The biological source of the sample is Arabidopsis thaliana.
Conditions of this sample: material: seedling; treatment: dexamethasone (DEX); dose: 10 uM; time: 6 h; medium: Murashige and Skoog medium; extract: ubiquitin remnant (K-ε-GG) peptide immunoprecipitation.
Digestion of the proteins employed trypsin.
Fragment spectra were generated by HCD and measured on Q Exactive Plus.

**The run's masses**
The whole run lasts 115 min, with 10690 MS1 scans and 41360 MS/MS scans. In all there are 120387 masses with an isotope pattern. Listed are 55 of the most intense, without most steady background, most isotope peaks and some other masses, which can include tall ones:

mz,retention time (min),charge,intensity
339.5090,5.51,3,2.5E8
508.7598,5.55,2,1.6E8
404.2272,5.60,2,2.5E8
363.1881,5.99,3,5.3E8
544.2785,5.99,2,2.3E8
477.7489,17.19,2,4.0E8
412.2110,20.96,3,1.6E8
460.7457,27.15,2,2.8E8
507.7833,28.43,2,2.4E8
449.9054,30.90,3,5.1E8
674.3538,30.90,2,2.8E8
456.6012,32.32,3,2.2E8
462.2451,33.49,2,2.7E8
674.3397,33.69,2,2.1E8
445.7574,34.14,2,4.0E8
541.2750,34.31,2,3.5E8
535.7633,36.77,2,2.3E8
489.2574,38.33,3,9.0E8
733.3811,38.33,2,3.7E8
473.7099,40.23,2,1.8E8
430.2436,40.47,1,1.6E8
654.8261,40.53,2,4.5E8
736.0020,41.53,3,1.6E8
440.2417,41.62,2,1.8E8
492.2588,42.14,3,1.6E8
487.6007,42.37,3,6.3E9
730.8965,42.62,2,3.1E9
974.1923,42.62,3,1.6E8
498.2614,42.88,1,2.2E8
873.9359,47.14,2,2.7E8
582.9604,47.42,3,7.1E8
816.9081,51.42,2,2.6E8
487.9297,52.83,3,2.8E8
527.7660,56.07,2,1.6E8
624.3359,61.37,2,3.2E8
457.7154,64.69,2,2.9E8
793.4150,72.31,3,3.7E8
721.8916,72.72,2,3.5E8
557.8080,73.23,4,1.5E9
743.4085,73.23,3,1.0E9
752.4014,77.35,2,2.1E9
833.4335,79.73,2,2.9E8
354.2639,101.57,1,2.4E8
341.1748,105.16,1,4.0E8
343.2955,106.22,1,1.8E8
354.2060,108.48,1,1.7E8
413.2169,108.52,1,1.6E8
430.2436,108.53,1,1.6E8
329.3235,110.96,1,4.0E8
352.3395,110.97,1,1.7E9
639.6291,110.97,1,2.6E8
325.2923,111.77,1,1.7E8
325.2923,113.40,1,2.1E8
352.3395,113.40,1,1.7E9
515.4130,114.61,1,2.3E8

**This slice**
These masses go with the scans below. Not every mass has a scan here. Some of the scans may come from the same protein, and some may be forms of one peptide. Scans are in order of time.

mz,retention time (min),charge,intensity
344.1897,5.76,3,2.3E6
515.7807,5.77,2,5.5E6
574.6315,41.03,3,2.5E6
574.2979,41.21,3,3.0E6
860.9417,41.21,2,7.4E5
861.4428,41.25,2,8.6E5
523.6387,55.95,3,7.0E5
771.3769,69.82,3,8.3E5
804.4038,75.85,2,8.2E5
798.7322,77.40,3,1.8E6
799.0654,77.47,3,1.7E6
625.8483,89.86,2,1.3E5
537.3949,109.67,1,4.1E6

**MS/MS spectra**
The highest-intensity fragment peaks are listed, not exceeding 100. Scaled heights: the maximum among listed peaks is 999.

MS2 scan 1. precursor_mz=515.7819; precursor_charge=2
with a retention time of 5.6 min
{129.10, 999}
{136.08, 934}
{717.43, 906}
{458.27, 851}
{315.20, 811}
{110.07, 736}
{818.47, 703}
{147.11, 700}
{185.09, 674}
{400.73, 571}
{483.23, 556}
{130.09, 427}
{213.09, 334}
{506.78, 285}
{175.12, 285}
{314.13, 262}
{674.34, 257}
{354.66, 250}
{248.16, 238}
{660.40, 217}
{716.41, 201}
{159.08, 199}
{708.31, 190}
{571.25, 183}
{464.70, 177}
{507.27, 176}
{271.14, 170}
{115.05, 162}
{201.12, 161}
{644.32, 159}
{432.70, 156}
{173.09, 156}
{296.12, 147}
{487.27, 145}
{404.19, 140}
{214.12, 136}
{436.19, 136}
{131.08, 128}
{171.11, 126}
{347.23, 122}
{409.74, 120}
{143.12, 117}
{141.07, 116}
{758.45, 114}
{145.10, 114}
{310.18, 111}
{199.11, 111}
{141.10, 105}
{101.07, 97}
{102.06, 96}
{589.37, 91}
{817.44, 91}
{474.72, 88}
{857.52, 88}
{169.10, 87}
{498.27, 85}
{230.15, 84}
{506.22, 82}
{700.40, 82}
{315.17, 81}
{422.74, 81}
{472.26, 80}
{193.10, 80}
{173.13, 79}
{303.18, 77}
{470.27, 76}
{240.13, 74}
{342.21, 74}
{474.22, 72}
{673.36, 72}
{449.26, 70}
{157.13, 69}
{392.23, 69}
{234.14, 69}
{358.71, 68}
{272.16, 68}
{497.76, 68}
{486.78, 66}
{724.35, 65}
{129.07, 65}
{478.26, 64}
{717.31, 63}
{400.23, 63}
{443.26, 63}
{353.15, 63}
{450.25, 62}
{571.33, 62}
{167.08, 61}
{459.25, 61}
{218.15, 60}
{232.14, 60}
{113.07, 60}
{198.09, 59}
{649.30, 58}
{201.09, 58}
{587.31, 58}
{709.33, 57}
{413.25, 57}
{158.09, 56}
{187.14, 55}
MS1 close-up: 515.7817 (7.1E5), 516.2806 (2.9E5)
Candidates, best first:
* DPTGAK[+114.0429]VTK 99%
Interpreted peaks: 129.10 = y1-H2O+; 130.09 = y1-NH3+; 147.11 = y1+; 185.09 = a2+; 213.09 = b2+; 230.15 = y2-H2O+; 248.16 = y2+; 296.12 = b3-H2O+; 314.13 = b3+; 347.23 = y3+; 353.15 = b4-H2O+; 400.73 = y7-H2O++; 409.74 = y7++; 413.25 = internal-AK[+114.0429]V; 443.26 = internal-K[+114.0429]VT; 449.26 = y8-H2O++; 458.27 = y8++; 470.27 = internal-GAK[+114.0429]V; 472.26 = internal-TGAK[+114.0429]; 506.78 = p-H2O++; 507.27 = p-NH3++; 589.37 = y4+; 660.40 = y5+; 700.40 = y6-NH3+; 717.43 = y6+; 818.47 = y7+

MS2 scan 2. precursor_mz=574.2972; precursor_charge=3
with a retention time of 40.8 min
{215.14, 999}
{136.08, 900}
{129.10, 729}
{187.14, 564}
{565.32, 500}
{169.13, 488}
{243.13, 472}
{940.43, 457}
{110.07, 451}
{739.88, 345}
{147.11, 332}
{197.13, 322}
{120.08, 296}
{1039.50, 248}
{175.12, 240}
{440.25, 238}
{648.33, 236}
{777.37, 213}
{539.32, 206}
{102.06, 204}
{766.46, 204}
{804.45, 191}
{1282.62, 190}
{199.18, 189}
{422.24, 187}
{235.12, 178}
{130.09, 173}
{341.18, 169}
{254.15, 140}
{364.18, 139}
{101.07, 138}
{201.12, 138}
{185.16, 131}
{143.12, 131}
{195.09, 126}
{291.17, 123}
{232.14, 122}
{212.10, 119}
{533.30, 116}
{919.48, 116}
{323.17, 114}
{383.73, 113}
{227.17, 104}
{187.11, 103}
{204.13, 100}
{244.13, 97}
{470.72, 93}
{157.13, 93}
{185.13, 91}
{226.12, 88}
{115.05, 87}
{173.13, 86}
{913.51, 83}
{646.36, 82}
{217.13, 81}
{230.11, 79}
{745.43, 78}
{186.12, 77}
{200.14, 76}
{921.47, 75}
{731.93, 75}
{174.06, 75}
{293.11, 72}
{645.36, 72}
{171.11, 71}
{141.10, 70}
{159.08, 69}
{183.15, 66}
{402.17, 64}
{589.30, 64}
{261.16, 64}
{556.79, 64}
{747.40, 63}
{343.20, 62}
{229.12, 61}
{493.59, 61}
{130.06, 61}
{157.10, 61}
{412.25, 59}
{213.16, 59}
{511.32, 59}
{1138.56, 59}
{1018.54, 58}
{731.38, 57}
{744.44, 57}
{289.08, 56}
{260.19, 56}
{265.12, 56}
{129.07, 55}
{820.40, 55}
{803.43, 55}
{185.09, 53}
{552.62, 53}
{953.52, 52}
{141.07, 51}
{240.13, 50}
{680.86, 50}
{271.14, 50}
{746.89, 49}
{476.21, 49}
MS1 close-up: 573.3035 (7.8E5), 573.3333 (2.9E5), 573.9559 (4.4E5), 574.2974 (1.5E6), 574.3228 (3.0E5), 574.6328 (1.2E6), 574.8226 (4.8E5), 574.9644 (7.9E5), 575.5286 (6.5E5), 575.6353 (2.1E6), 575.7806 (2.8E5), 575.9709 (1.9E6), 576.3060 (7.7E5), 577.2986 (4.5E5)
Candidates, best first:
* LEPVGSVVYEDK[+114.0429]SGK 99%
Interpreted peaks: 102.06 = immonium E; 129.10 = y1-H2O+; 130.09 = y1-NH3+; 136.08 = immonium Y; 147.11 = y1+; 186.12 = y2-H2O+; 187.11 = y2-NH3+; 204.13 = y2+; 215.14 = a2+; 226.12 = internal-VGS-H2O; 243.13 = b2+; 244.13 = internal-VGS; 254.15 = internal-PVG; 291.17 = y3+; 341.18 = internal-PVGS; 343.20 = internal-VGSV; 440.25 = internal-PVGSV; 470.72 = y7++; 493.59 = y13+++; 533.30 = y4+; 539.32 = internal-PVGSVV; 648.33 = y5+; 739.88 = y13++; 777.37 = y6+; 940.43 = y7+; 1039.50 = y8+; 1282.62 = y11+

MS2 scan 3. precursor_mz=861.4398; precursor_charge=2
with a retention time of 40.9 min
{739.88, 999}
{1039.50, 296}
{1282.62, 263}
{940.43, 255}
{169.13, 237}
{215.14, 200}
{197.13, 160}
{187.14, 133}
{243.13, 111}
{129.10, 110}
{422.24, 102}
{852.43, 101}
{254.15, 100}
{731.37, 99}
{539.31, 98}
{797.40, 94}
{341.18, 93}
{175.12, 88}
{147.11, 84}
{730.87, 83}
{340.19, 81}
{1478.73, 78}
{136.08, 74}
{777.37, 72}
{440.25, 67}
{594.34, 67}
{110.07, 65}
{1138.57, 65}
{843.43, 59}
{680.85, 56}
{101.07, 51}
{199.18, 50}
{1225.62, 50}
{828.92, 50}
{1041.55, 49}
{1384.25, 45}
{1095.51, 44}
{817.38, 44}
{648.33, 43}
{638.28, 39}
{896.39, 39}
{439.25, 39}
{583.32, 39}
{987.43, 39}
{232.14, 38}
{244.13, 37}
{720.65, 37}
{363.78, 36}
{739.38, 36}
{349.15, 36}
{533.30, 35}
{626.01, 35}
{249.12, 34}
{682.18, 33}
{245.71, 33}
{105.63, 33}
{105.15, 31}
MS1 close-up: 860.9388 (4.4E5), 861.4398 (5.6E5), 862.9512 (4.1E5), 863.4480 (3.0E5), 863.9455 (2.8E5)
Candidates, best first:
* LEPVGSVVYEDK[+114.0429]SGK at M+1 98%
Interpreted peaks: 129.10 = y1-H2O+; 136.08 = immonium Y; 147.11 = y1+; 169.13 = internal-PV-CO; 197.13 = internal-PV; 215.14 = a2+; 243.13 = b2+; 254.15 = internal-PVG; 340.19 = b3+; 341.18 = internal-PVGS; 440.25 = internal-PVGSV; 533.30 = y4+; 539.31 = internal-PVGSVV; 648.33 = y5+; 730.87 = y13-H2O++; 731.37 = y13-H2O++ isotope; 739.88 = y13++; 777.37 = y6+; 852.43 = p-NH3++; 940.43 = y7+; 1039.50 = y8+; 1138.57 = y9+; 1282.62 = y11+

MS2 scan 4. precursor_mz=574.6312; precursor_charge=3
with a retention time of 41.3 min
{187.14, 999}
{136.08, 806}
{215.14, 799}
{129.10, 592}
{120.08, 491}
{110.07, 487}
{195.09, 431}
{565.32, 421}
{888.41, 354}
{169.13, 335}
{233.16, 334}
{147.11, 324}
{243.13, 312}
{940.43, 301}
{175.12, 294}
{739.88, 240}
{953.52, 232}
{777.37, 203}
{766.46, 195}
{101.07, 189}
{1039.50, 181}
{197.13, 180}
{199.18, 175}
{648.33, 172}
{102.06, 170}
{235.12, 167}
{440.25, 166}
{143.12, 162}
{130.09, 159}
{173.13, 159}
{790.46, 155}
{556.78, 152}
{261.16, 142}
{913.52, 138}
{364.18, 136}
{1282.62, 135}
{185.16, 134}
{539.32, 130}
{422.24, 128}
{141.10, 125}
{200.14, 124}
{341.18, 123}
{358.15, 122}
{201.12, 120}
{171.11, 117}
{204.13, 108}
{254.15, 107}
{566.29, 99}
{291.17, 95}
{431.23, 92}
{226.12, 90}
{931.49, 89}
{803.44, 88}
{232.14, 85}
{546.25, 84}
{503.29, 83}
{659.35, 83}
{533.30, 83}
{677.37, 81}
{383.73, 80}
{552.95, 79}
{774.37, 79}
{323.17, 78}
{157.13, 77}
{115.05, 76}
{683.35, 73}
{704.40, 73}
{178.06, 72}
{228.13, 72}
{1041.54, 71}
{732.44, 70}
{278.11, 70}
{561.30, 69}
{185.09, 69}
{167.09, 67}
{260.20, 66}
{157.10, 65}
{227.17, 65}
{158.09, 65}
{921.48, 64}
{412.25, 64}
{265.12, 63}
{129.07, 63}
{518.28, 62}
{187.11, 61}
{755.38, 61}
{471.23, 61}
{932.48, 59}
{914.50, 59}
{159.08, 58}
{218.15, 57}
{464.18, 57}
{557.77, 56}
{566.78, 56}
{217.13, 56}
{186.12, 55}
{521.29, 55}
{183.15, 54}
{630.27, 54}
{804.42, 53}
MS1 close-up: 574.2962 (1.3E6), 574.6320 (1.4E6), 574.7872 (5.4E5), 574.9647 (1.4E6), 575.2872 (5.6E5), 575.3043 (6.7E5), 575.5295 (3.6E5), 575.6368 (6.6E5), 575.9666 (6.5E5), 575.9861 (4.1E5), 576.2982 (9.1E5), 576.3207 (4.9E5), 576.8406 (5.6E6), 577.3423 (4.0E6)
Candidates, best first:
* LEPVGSVVYEDK[+114.0429]SGK at M+1 99%
Interpreted peaks: 102.06 = immonium E; 129.10 = y1-H2O+; 130.09 = y1-NH3+; 136.08 = immonium Y; 147.11 = y1+; 186.12 = y2-H2O+; 187.11 = y2-NH3+; 204.13 = y2+; 215.14 = a2+; 243.13 = b2+; 254.15 = internal-PVG; 291.17 = y3+; 341.18 = internal-PVGS; 440.25 = internal-PVGSV; 533.30 = y4+; 539.32 = internal-PVGSVV; 648.33 = y5+; 739.88 = y13++; 777.37 = y6+; 940.43 = y7+; 1039.50 = y8+; 1282.62 = y11+

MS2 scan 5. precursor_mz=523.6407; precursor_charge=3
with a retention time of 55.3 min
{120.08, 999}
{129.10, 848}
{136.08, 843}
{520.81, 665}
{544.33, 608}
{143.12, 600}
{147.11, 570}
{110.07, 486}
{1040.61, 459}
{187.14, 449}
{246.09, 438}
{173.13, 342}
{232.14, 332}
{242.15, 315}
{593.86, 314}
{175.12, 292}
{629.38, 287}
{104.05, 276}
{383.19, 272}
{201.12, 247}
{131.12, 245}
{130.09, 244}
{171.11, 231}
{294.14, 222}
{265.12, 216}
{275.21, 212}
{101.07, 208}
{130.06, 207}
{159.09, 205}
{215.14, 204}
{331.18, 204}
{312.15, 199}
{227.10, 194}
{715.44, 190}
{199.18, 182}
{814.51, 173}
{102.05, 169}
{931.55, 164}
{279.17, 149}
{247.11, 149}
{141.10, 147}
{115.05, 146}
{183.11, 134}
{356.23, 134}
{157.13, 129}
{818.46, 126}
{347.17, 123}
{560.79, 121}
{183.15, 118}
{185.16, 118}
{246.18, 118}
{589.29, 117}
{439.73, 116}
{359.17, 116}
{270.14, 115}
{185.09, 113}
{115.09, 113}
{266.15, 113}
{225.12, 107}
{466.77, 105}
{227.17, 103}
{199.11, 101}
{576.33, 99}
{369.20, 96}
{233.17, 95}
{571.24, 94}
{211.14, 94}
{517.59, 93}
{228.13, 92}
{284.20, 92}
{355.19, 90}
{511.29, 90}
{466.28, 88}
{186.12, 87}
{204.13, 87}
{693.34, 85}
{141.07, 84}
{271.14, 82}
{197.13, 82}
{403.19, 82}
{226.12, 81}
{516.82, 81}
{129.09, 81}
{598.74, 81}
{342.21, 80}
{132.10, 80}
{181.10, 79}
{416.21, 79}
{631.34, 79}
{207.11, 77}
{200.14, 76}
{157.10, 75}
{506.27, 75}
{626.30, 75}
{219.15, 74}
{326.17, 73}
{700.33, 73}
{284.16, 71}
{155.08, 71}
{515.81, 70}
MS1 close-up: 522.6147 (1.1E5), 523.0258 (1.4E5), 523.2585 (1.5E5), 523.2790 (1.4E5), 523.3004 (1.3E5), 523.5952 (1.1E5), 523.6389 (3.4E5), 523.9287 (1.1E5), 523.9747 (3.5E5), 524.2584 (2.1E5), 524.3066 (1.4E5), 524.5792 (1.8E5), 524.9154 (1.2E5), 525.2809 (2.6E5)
Candidates, best first:
* [-17.0265]-QTVAVGVIK[+114.0429]SVDKK 99%
Interpreted peaks: 101.07 = immonium Q; 129.10 = y1-H2O+; 130.09 = y1-NH3+; 147.11 = y1+; 185.09 = a2+; 275.21 = y2+; 284.16 = a3+; 294.14 = b3-H2O+; 312.15 = b3+; 355.19 = a4+; 383.19 = b4+; 466.28 = y7++; 515.81 = y8++; 544.33 = y9++; 576.33 = y5+; 593.86 = y10++; 629.38 = y11++; 931.55 = y7+

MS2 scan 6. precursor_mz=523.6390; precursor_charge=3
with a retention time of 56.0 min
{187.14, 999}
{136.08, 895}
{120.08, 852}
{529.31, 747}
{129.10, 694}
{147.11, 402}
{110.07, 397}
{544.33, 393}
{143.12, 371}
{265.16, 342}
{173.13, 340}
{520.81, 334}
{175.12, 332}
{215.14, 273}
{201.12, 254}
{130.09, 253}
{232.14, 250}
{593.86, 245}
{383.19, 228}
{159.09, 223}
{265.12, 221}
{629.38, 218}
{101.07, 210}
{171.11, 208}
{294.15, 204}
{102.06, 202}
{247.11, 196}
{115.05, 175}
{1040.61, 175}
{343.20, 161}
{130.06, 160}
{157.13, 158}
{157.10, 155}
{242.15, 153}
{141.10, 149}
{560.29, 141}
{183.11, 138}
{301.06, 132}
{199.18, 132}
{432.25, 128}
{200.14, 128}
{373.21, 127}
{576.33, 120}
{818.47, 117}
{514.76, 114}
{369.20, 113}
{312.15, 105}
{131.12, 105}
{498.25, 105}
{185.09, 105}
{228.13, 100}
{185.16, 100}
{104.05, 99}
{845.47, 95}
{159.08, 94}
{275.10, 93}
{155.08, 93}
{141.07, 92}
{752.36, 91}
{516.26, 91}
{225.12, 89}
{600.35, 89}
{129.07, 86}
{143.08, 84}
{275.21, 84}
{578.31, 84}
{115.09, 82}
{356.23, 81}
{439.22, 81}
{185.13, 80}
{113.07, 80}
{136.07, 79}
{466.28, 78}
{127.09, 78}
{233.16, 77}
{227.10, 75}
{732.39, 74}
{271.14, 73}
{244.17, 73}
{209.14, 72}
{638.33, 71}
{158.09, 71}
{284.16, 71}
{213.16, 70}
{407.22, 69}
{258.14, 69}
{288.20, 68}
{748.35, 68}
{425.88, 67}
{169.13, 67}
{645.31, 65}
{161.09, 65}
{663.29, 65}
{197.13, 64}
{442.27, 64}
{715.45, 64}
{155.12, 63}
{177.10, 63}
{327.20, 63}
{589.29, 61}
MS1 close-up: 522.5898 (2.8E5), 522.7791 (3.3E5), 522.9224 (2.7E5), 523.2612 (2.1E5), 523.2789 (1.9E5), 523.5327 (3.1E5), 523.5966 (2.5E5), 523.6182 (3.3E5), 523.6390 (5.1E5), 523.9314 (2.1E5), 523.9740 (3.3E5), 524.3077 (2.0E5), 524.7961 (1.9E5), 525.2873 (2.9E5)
Same precursor as scan 5. Shared peaks include that scan's b4+, y1+, y2+, y5+, y7++, y9++, y10++ and y11++.
Candidates, best first:
* [-17.0265]-QTVAVGVIK[+114.0429]SVDKK 99%
Interpreted peaks: 101.07 = immonium Q; 129.10 = y1-H2O+; 130.09 = y1-NH3+; 147.11 = y1+; 185.09 = a2+; 275.21 = y2+; 284.16 = a3+; 294.15 = b3-H2O+; 312.15 = b3+; 373.21 = y3-NH3+; 383.19 = b4+; 466.28 = y7++; 544.33 = y9++; 576.33 = y5+; 593.86 = y10++; 629.38 = y11++; 818.47 = y6+
Probable second peptide in the scan: TIQVLAGDGNAPGSIR (3+), giving 175.12 = y1+; 215.14 = b2+; 288.20 = y2+; 343.20 = b3+; 432.25 = y4+; 442.27 = b4+; 529.31 = y5+

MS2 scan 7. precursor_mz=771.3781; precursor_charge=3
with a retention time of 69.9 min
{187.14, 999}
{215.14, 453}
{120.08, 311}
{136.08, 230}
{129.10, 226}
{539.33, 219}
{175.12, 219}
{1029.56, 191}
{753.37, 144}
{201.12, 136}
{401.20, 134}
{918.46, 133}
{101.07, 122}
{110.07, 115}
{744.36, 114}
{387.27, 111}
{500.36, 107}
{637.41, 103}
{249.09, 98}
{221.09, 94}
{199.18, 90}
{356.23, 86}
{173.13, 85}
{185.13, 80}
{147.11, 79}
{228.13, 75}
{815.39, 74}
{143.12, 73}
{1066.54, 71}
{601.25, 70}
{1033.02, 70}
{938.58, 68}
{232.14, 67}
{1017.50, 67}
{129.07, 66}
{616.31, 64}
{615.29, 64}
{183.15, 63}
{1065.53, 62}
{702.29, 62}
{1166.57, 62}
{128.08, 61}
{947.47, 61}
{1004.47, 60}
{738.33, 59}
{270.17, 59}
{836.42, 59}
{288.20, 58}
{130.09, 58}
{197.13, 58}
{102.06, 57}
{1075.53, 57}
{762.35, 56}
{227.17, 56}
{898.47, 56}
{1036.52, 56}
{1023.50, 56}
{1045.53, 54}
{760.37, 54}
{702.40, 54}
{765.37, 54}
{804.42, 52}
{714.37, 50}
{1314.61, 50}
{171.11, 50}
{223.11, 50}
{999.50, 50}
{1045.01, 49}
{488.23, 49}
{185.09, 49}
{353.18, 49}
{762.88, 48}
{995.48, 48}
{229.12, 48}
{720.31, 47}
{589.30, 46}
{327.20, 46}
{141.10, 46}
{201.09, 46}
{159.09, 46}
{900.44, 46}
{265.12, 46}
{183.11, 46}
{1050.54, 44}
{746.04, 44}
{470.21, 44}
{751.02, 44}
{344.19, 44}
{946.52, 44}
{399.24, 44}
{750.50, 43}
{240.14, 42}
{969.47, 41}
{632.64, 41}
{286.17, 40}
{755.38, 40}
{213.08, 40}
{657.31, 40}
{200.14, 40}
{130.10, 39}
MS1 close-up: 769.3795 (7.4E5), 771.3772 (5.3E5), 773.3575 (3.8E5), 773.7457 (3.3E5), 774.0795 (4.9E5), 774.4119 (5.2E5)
Candidates, best first:
* M[+15.9949]TPTKPM[+15.9949]VVETFSEYPPLGR 75%
* none of these 25%
Interpreted peaks: 102.06 = immonium E; 120.08 = immonium F; 136.08 = immonium Y; 175.12 = y1+; 185.09 = b2-CH4SO+; 221.09 = a2+; 232.14 = y2+; 249.09 = b2+; 270.17 = y5++; 327.20 = internal-PTK; 539.33 = y5+; 615.29 = b11-H2O++; 702.40 = y6+; 765.37 = p-H2O+++; 900.44 = b8-H2O+; 918.46 = y8+; 999.50 = b9-H2O+; 1017.50 = b9+; 1023.50 = y18-H2O++; 1065.53 = y9+; 1066.54 = y9+ isotope; 1166.57 = y10+

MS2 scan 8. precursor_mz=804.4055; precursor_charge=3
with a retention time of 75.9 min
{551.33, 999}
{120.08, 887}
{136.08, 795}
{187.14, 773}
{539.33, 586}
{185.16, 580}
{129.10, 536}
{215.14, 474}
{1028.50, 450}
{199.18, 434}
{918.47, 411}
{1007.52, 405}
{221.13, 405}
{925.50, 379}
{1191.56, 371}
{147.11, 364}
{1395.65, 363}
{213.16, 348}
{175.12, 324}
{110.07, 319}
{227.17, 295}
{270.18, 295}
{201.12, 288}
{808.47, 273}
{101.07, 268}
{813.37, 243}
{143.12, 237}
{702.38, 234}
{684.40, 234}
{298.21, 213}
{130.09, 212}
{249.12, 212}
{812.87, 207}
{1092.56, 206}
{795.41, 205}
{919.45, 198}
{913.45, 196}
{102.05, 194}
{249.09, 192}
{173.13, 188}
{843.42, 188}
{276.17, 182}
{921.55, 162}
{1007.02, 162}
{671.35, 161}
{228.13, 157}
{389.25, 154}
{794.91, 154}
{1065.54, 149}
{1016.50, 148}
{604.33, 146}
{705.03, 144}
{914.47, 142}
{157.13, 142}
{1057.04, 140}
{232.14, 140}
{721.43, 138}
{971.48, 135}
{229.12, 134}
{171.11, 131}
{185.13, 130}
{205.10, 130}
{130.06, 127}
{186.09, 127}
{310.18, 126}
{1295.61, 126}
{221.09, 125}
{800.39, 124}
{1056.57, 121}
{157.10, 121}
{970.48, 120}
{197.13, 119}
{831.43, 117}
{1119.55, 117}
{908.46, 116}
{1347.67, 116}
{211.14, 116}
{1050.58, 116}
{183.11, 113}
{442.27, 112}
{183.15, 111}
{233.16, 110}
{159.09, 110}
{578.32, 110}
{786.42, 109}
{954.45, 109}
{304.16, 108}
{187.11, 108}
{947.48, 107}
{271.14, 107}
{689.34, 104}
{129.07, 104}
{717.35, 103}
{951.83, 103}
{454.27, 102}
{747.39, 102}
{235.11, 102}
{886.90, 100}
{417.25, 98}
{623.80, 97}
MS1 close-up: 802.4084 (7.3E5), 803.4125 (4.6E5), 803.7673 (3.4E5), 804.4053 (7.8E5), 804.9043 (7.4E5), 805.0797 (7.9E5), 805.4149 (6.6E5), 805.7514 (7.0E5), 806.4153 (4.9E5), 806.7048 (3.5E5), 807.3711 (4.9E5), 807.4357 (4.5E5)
Candidates, best first:
* M[+15.9949]TPTK[+114.0429]PMVVETFSEYPPLGR at M+1 75%
* MTPTK[+114.0429]PM[+15.9949]VVETFSEYPPLGR at M+1 15%
These differ only in where the modification sits.
Interpreted peaks (first sequence): 102.05 = immonium E; 120.08 = immonium F; 136.08 = immonium Y; 175.12 = y1+; 221.09 = a2+; 232.14 = y2+; 249.09 = b2+; 442.27 = y4+; 539.33 = y5+; 689.34 = y12-NH3++; 702.38 = y6+; 747.39 = y13++; 831.43 = y7+; 918.47 = y8+; 1016.50 = b8+; 1065.54 = y9+; 1295.61 = y11+

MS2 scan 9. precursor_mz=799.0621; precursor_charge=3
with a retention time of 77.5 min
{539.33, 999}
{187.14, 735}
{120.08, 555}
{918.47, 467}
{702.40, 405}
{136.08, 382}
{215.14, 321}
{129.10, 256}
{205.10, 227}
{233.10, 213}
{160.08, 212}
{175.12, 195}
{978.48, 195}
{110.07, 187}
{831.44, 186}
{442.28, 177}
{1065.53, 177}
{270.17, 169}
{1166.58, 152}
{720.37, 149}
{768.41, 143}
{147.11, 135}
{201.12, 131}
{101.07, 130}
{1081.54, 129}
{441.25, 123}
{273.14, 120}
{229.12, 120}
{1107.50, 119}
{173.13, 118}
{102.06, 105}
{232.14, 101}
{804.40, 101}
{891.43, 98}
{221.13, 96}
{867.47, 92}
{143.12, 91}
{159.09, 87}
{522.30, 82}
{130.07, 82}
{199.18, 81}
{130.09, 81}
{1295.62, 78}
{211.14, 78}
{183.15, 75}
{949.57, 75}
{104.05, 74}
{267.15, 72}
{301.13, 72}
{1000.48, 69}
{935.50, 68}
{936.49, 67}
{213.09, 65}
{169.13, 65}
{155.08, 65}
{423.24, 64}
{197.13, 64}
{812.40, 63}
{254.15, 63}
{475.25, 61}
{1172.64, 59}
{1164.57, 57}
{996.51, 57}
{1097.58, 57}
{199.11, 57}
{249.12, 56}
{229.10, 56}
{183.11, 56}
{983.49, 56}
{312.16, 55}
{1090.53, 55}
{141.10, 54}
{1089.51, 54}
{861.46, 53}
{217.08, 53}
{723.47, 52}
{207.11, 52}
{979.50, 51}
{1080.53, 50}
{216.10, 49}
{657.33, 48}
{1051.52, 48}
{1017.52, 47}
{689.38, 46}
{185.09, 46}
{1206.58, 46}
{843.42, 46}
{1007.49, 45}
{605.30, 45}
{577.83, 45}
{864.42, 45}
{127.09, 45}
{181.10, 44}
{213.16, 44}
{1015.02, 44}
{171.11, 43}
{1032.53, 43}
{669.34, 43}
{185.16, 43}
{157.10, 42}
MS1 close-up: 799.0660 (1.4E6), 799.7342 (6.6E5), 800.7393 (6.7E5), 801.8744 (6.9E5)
Candidates, best first:
* MTPTK[+114.0429]PMVVETFSEYPPLGR at M+1 99%
Interpreted peaks: 102.06 = immonium E; 104.05 = immonium M; 120.08 = immonium F; 136.08 = immonium Y; 143.12 = internal-LG-CO; 171.11 = internal-LG; 175.12 = y1+; 181.10 = internal-TP-H2O; 183.15 = internal-PL-CO; 199.11 = internal-TP; 201.12 = internal-VE-CO; 205.10 = a2+; 211.14 = internal-PL; 217.08 = internal-SE; 221.13 = internal-TF-CO; 229.10 = internal-PM; 229.12 = internal-VE; 232.14 = y2+; 233.10 = b2+; 249.12 = internal-TF; 270.17 = y5++; 423.24 = internal-PTK[+114.0429]-H2O; 441.25 = internal-PTK[+114.0429]; 442.28 = y4+; 522.30 = y5-NH3+; 539.33 = y5+; 657.33 = internal-PMVVET; 669.34 = internal-PTK[+114.0429]PM; 702.40 = y6+; 768.41 = internal-PTK[+114.0429]PMV; 804.40 = y14-NH3++; 831.44 = y7+; 918.47 = y8+; 983.49 = b8-NH3+; 1000.48 = b8+; 1065.53 = y9+; 1081.54 = y18++; 1166.58 = y10+; 1295.62 = y11+

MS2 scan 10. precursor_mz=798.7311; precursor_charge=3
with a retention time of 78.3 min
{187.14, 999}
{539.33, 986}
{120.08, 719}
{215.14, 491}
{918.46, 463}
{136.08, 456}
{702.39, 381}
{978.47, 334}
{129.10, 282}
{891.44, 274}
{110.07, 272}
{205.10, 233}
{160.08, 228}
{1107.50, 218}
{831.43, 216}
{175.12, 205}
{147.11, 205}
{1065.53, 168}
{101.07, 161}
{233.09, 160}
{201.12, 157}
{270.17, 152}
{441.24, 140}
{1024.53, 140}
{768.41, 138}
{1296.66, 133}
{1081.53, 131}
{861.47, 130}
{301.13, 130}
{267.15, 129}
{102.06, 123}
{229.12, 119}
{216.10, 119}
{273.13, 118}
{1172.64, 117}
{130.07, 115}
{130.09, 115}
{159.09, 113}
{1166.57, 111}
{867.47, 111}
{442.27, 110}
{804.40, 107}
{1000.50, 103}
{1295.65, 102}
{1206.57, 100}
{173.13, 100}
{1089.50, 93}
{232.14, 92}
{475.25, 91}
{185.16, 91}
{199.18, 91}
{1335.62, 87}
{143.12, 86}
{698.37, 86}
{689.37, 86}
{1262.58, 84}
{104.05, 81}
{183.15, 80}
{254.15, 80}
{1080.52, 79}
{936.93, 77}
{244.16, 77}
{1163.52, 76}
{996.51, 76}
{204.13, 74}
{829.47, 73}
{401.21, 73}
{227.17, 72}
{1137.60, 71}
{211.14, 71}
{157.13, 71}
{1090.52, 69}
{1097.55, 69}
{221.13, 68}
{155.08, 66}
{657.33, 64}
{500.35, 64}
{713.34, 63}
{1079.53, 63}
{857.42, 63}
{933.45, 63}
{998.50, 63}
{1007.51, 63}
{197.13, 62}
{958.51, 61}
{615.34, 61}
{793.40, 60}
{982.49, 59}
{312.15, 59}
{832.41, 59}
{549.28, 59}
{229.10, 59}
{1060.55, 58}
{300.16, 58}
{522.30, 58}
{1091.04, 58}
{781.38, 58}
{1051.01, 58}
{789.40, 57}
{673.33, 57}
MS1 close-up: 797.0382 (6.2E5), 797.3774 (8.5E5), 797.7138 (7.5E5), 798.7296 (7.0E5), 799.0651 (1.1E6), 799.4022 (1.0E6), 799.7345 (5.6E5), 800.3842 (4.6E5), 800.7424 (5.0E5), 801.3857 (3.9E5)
Candidates, best first:
* MTPTK[+114.0429]PMVVETFSEYPPLGR 99%
Interpreted peaks: 102.06 = immonium E; 104.05 = immonium M; 120.08 = immonium F; 136.08 = immonium Y; 175.12 = y1+; 205.10 = a2+; 232.14 = y2+; 233.09 = b2+; 270.17 = y5++; 300.16 = internal-TPT; 441.24 = internal-PTK[+114.0429]; 442.27 = y4+; 522.30 = y5-NH3+; 539.33 = y5+; 657.33 = internal-PMVVET; 673.33 = b5+; 702.39 = y6+; 768.41 = internal-PTK[+114.0429]PMV; 804.40 = y14-NH3++; 831.43 = y7+; 918.46 = y8+; 982.49 = y16++; 1000.50 = b8+; 1065.53 = y9+; 1081.53 = y18++; 1166.57 = y10+

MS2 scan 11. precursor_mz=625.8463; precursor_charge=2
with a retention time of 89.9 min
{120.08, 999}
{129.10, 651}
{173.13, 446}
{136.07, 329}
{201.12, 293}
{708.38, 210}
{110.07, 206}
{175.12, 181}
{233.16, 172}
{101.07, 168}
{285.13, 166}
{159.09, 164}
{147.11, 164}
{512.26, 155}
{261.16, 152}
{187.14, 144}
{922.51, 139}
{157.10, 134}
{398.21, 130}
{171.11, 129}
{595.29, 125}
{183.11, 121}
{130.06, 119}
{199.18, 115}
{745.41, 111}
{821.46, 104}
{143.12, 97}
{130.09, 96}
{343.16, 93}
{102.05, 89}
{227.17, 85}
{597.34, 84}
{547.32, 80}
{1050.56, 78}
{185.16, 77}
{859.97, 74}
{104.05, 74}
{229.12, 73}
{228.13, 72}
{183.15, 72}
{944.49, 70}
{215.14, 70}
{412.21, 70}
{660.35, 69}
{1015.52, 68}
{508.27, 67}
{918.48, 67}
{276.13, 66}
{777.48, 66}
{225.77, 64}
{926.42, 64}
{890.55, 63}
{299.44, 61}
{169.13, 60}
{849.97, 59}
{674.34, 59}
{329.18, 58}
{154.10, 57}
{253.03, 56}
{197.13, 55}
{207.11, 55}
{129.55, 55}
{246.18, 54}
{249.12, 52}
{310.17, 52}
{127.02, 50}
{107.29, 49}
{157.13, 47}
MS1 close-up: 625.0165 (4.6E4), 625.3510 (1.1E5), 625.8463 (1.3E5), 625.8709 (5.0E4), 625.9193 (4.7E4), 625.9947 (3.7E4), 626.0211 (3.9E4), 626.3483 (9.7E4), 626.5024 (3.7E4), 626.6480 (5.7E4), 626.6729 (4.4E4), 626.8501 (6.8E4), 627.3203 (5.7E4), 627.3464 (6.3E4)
Candidates, best first:
* SLQTIISWFR 99%
Interpreted peaks: 101.07 = immonium Q; 120.08 = immonium F; 159.09 = immonium W; 173.13 = a2+; 175.12 = y1+; 183.11 = b2-H2O+; 201.12 = b2+; 329.18 = b3+; 412.21 = b4-H2O+; 508.27 = y3+; 595.29 = y4+; 708.38 = y5+; 821.46 = y6+; 922.51 = y7+; 1050.56 = y8+

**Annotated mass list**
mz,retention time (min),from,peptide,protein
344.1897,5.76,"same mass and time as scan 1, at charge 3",DPTGAK[+114.0429]VTK,A1
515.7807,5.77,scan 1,DPTGAK[+114.0429]VTK,A1
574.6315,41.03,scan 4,LEPVGSVVYEDK[+114.0429]SGK at M+1,At3g48380
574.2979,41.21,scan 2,LEPVGSVVYEDK[+114.0429]SGK,At3g48380
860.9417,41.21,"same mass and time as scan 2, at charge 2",LEPVGSVVYEDK[+114.0429]SGK,At3g48380
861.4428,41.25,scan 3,LEPVGSVVYEDK[+114.0429]SGK at M+1,At3g48380
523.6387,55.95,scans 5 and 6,[-17.0265]-QTVAVGVIK[+114.0429]SVDKK,A1
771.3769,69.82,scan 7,M[+15.9949]TPTKPM[+15.9949]VVETFSEYPPLGR (uncertain),"A1, if the peptide is right"
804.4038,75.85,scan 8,M[+15.9949]TPTK[+114.0429]PMVVETFSEYPPLGR at M+1 (site uncertain),A1
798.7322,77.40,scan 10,MTPTK[+114.0429]PMVVETFSEYPPLGR,A1
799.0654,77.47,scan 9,MTPTK[+114.0429]PMVVETFSEYPPLGR at M+1,A1
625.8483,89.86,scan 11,SLQTIISWFR,At3g48380
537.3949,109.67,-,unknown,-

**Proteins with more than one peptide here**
- Scans 1, 5, 6, 8, 9 and 10: 3 peptides of Elongation factor 1-alpha 1 (A1, P0DH99). These scans cover residues 392-411 and 419-441 of its 449 residues. Scan 7 may belong here too.
- Scans 2, 3, 4 and 11: 2 peptides of Probable Ufm1-specific protease (At3g48380, Q9STL8). These scans cover residues 136-150 and 476-485 of its 645 residues.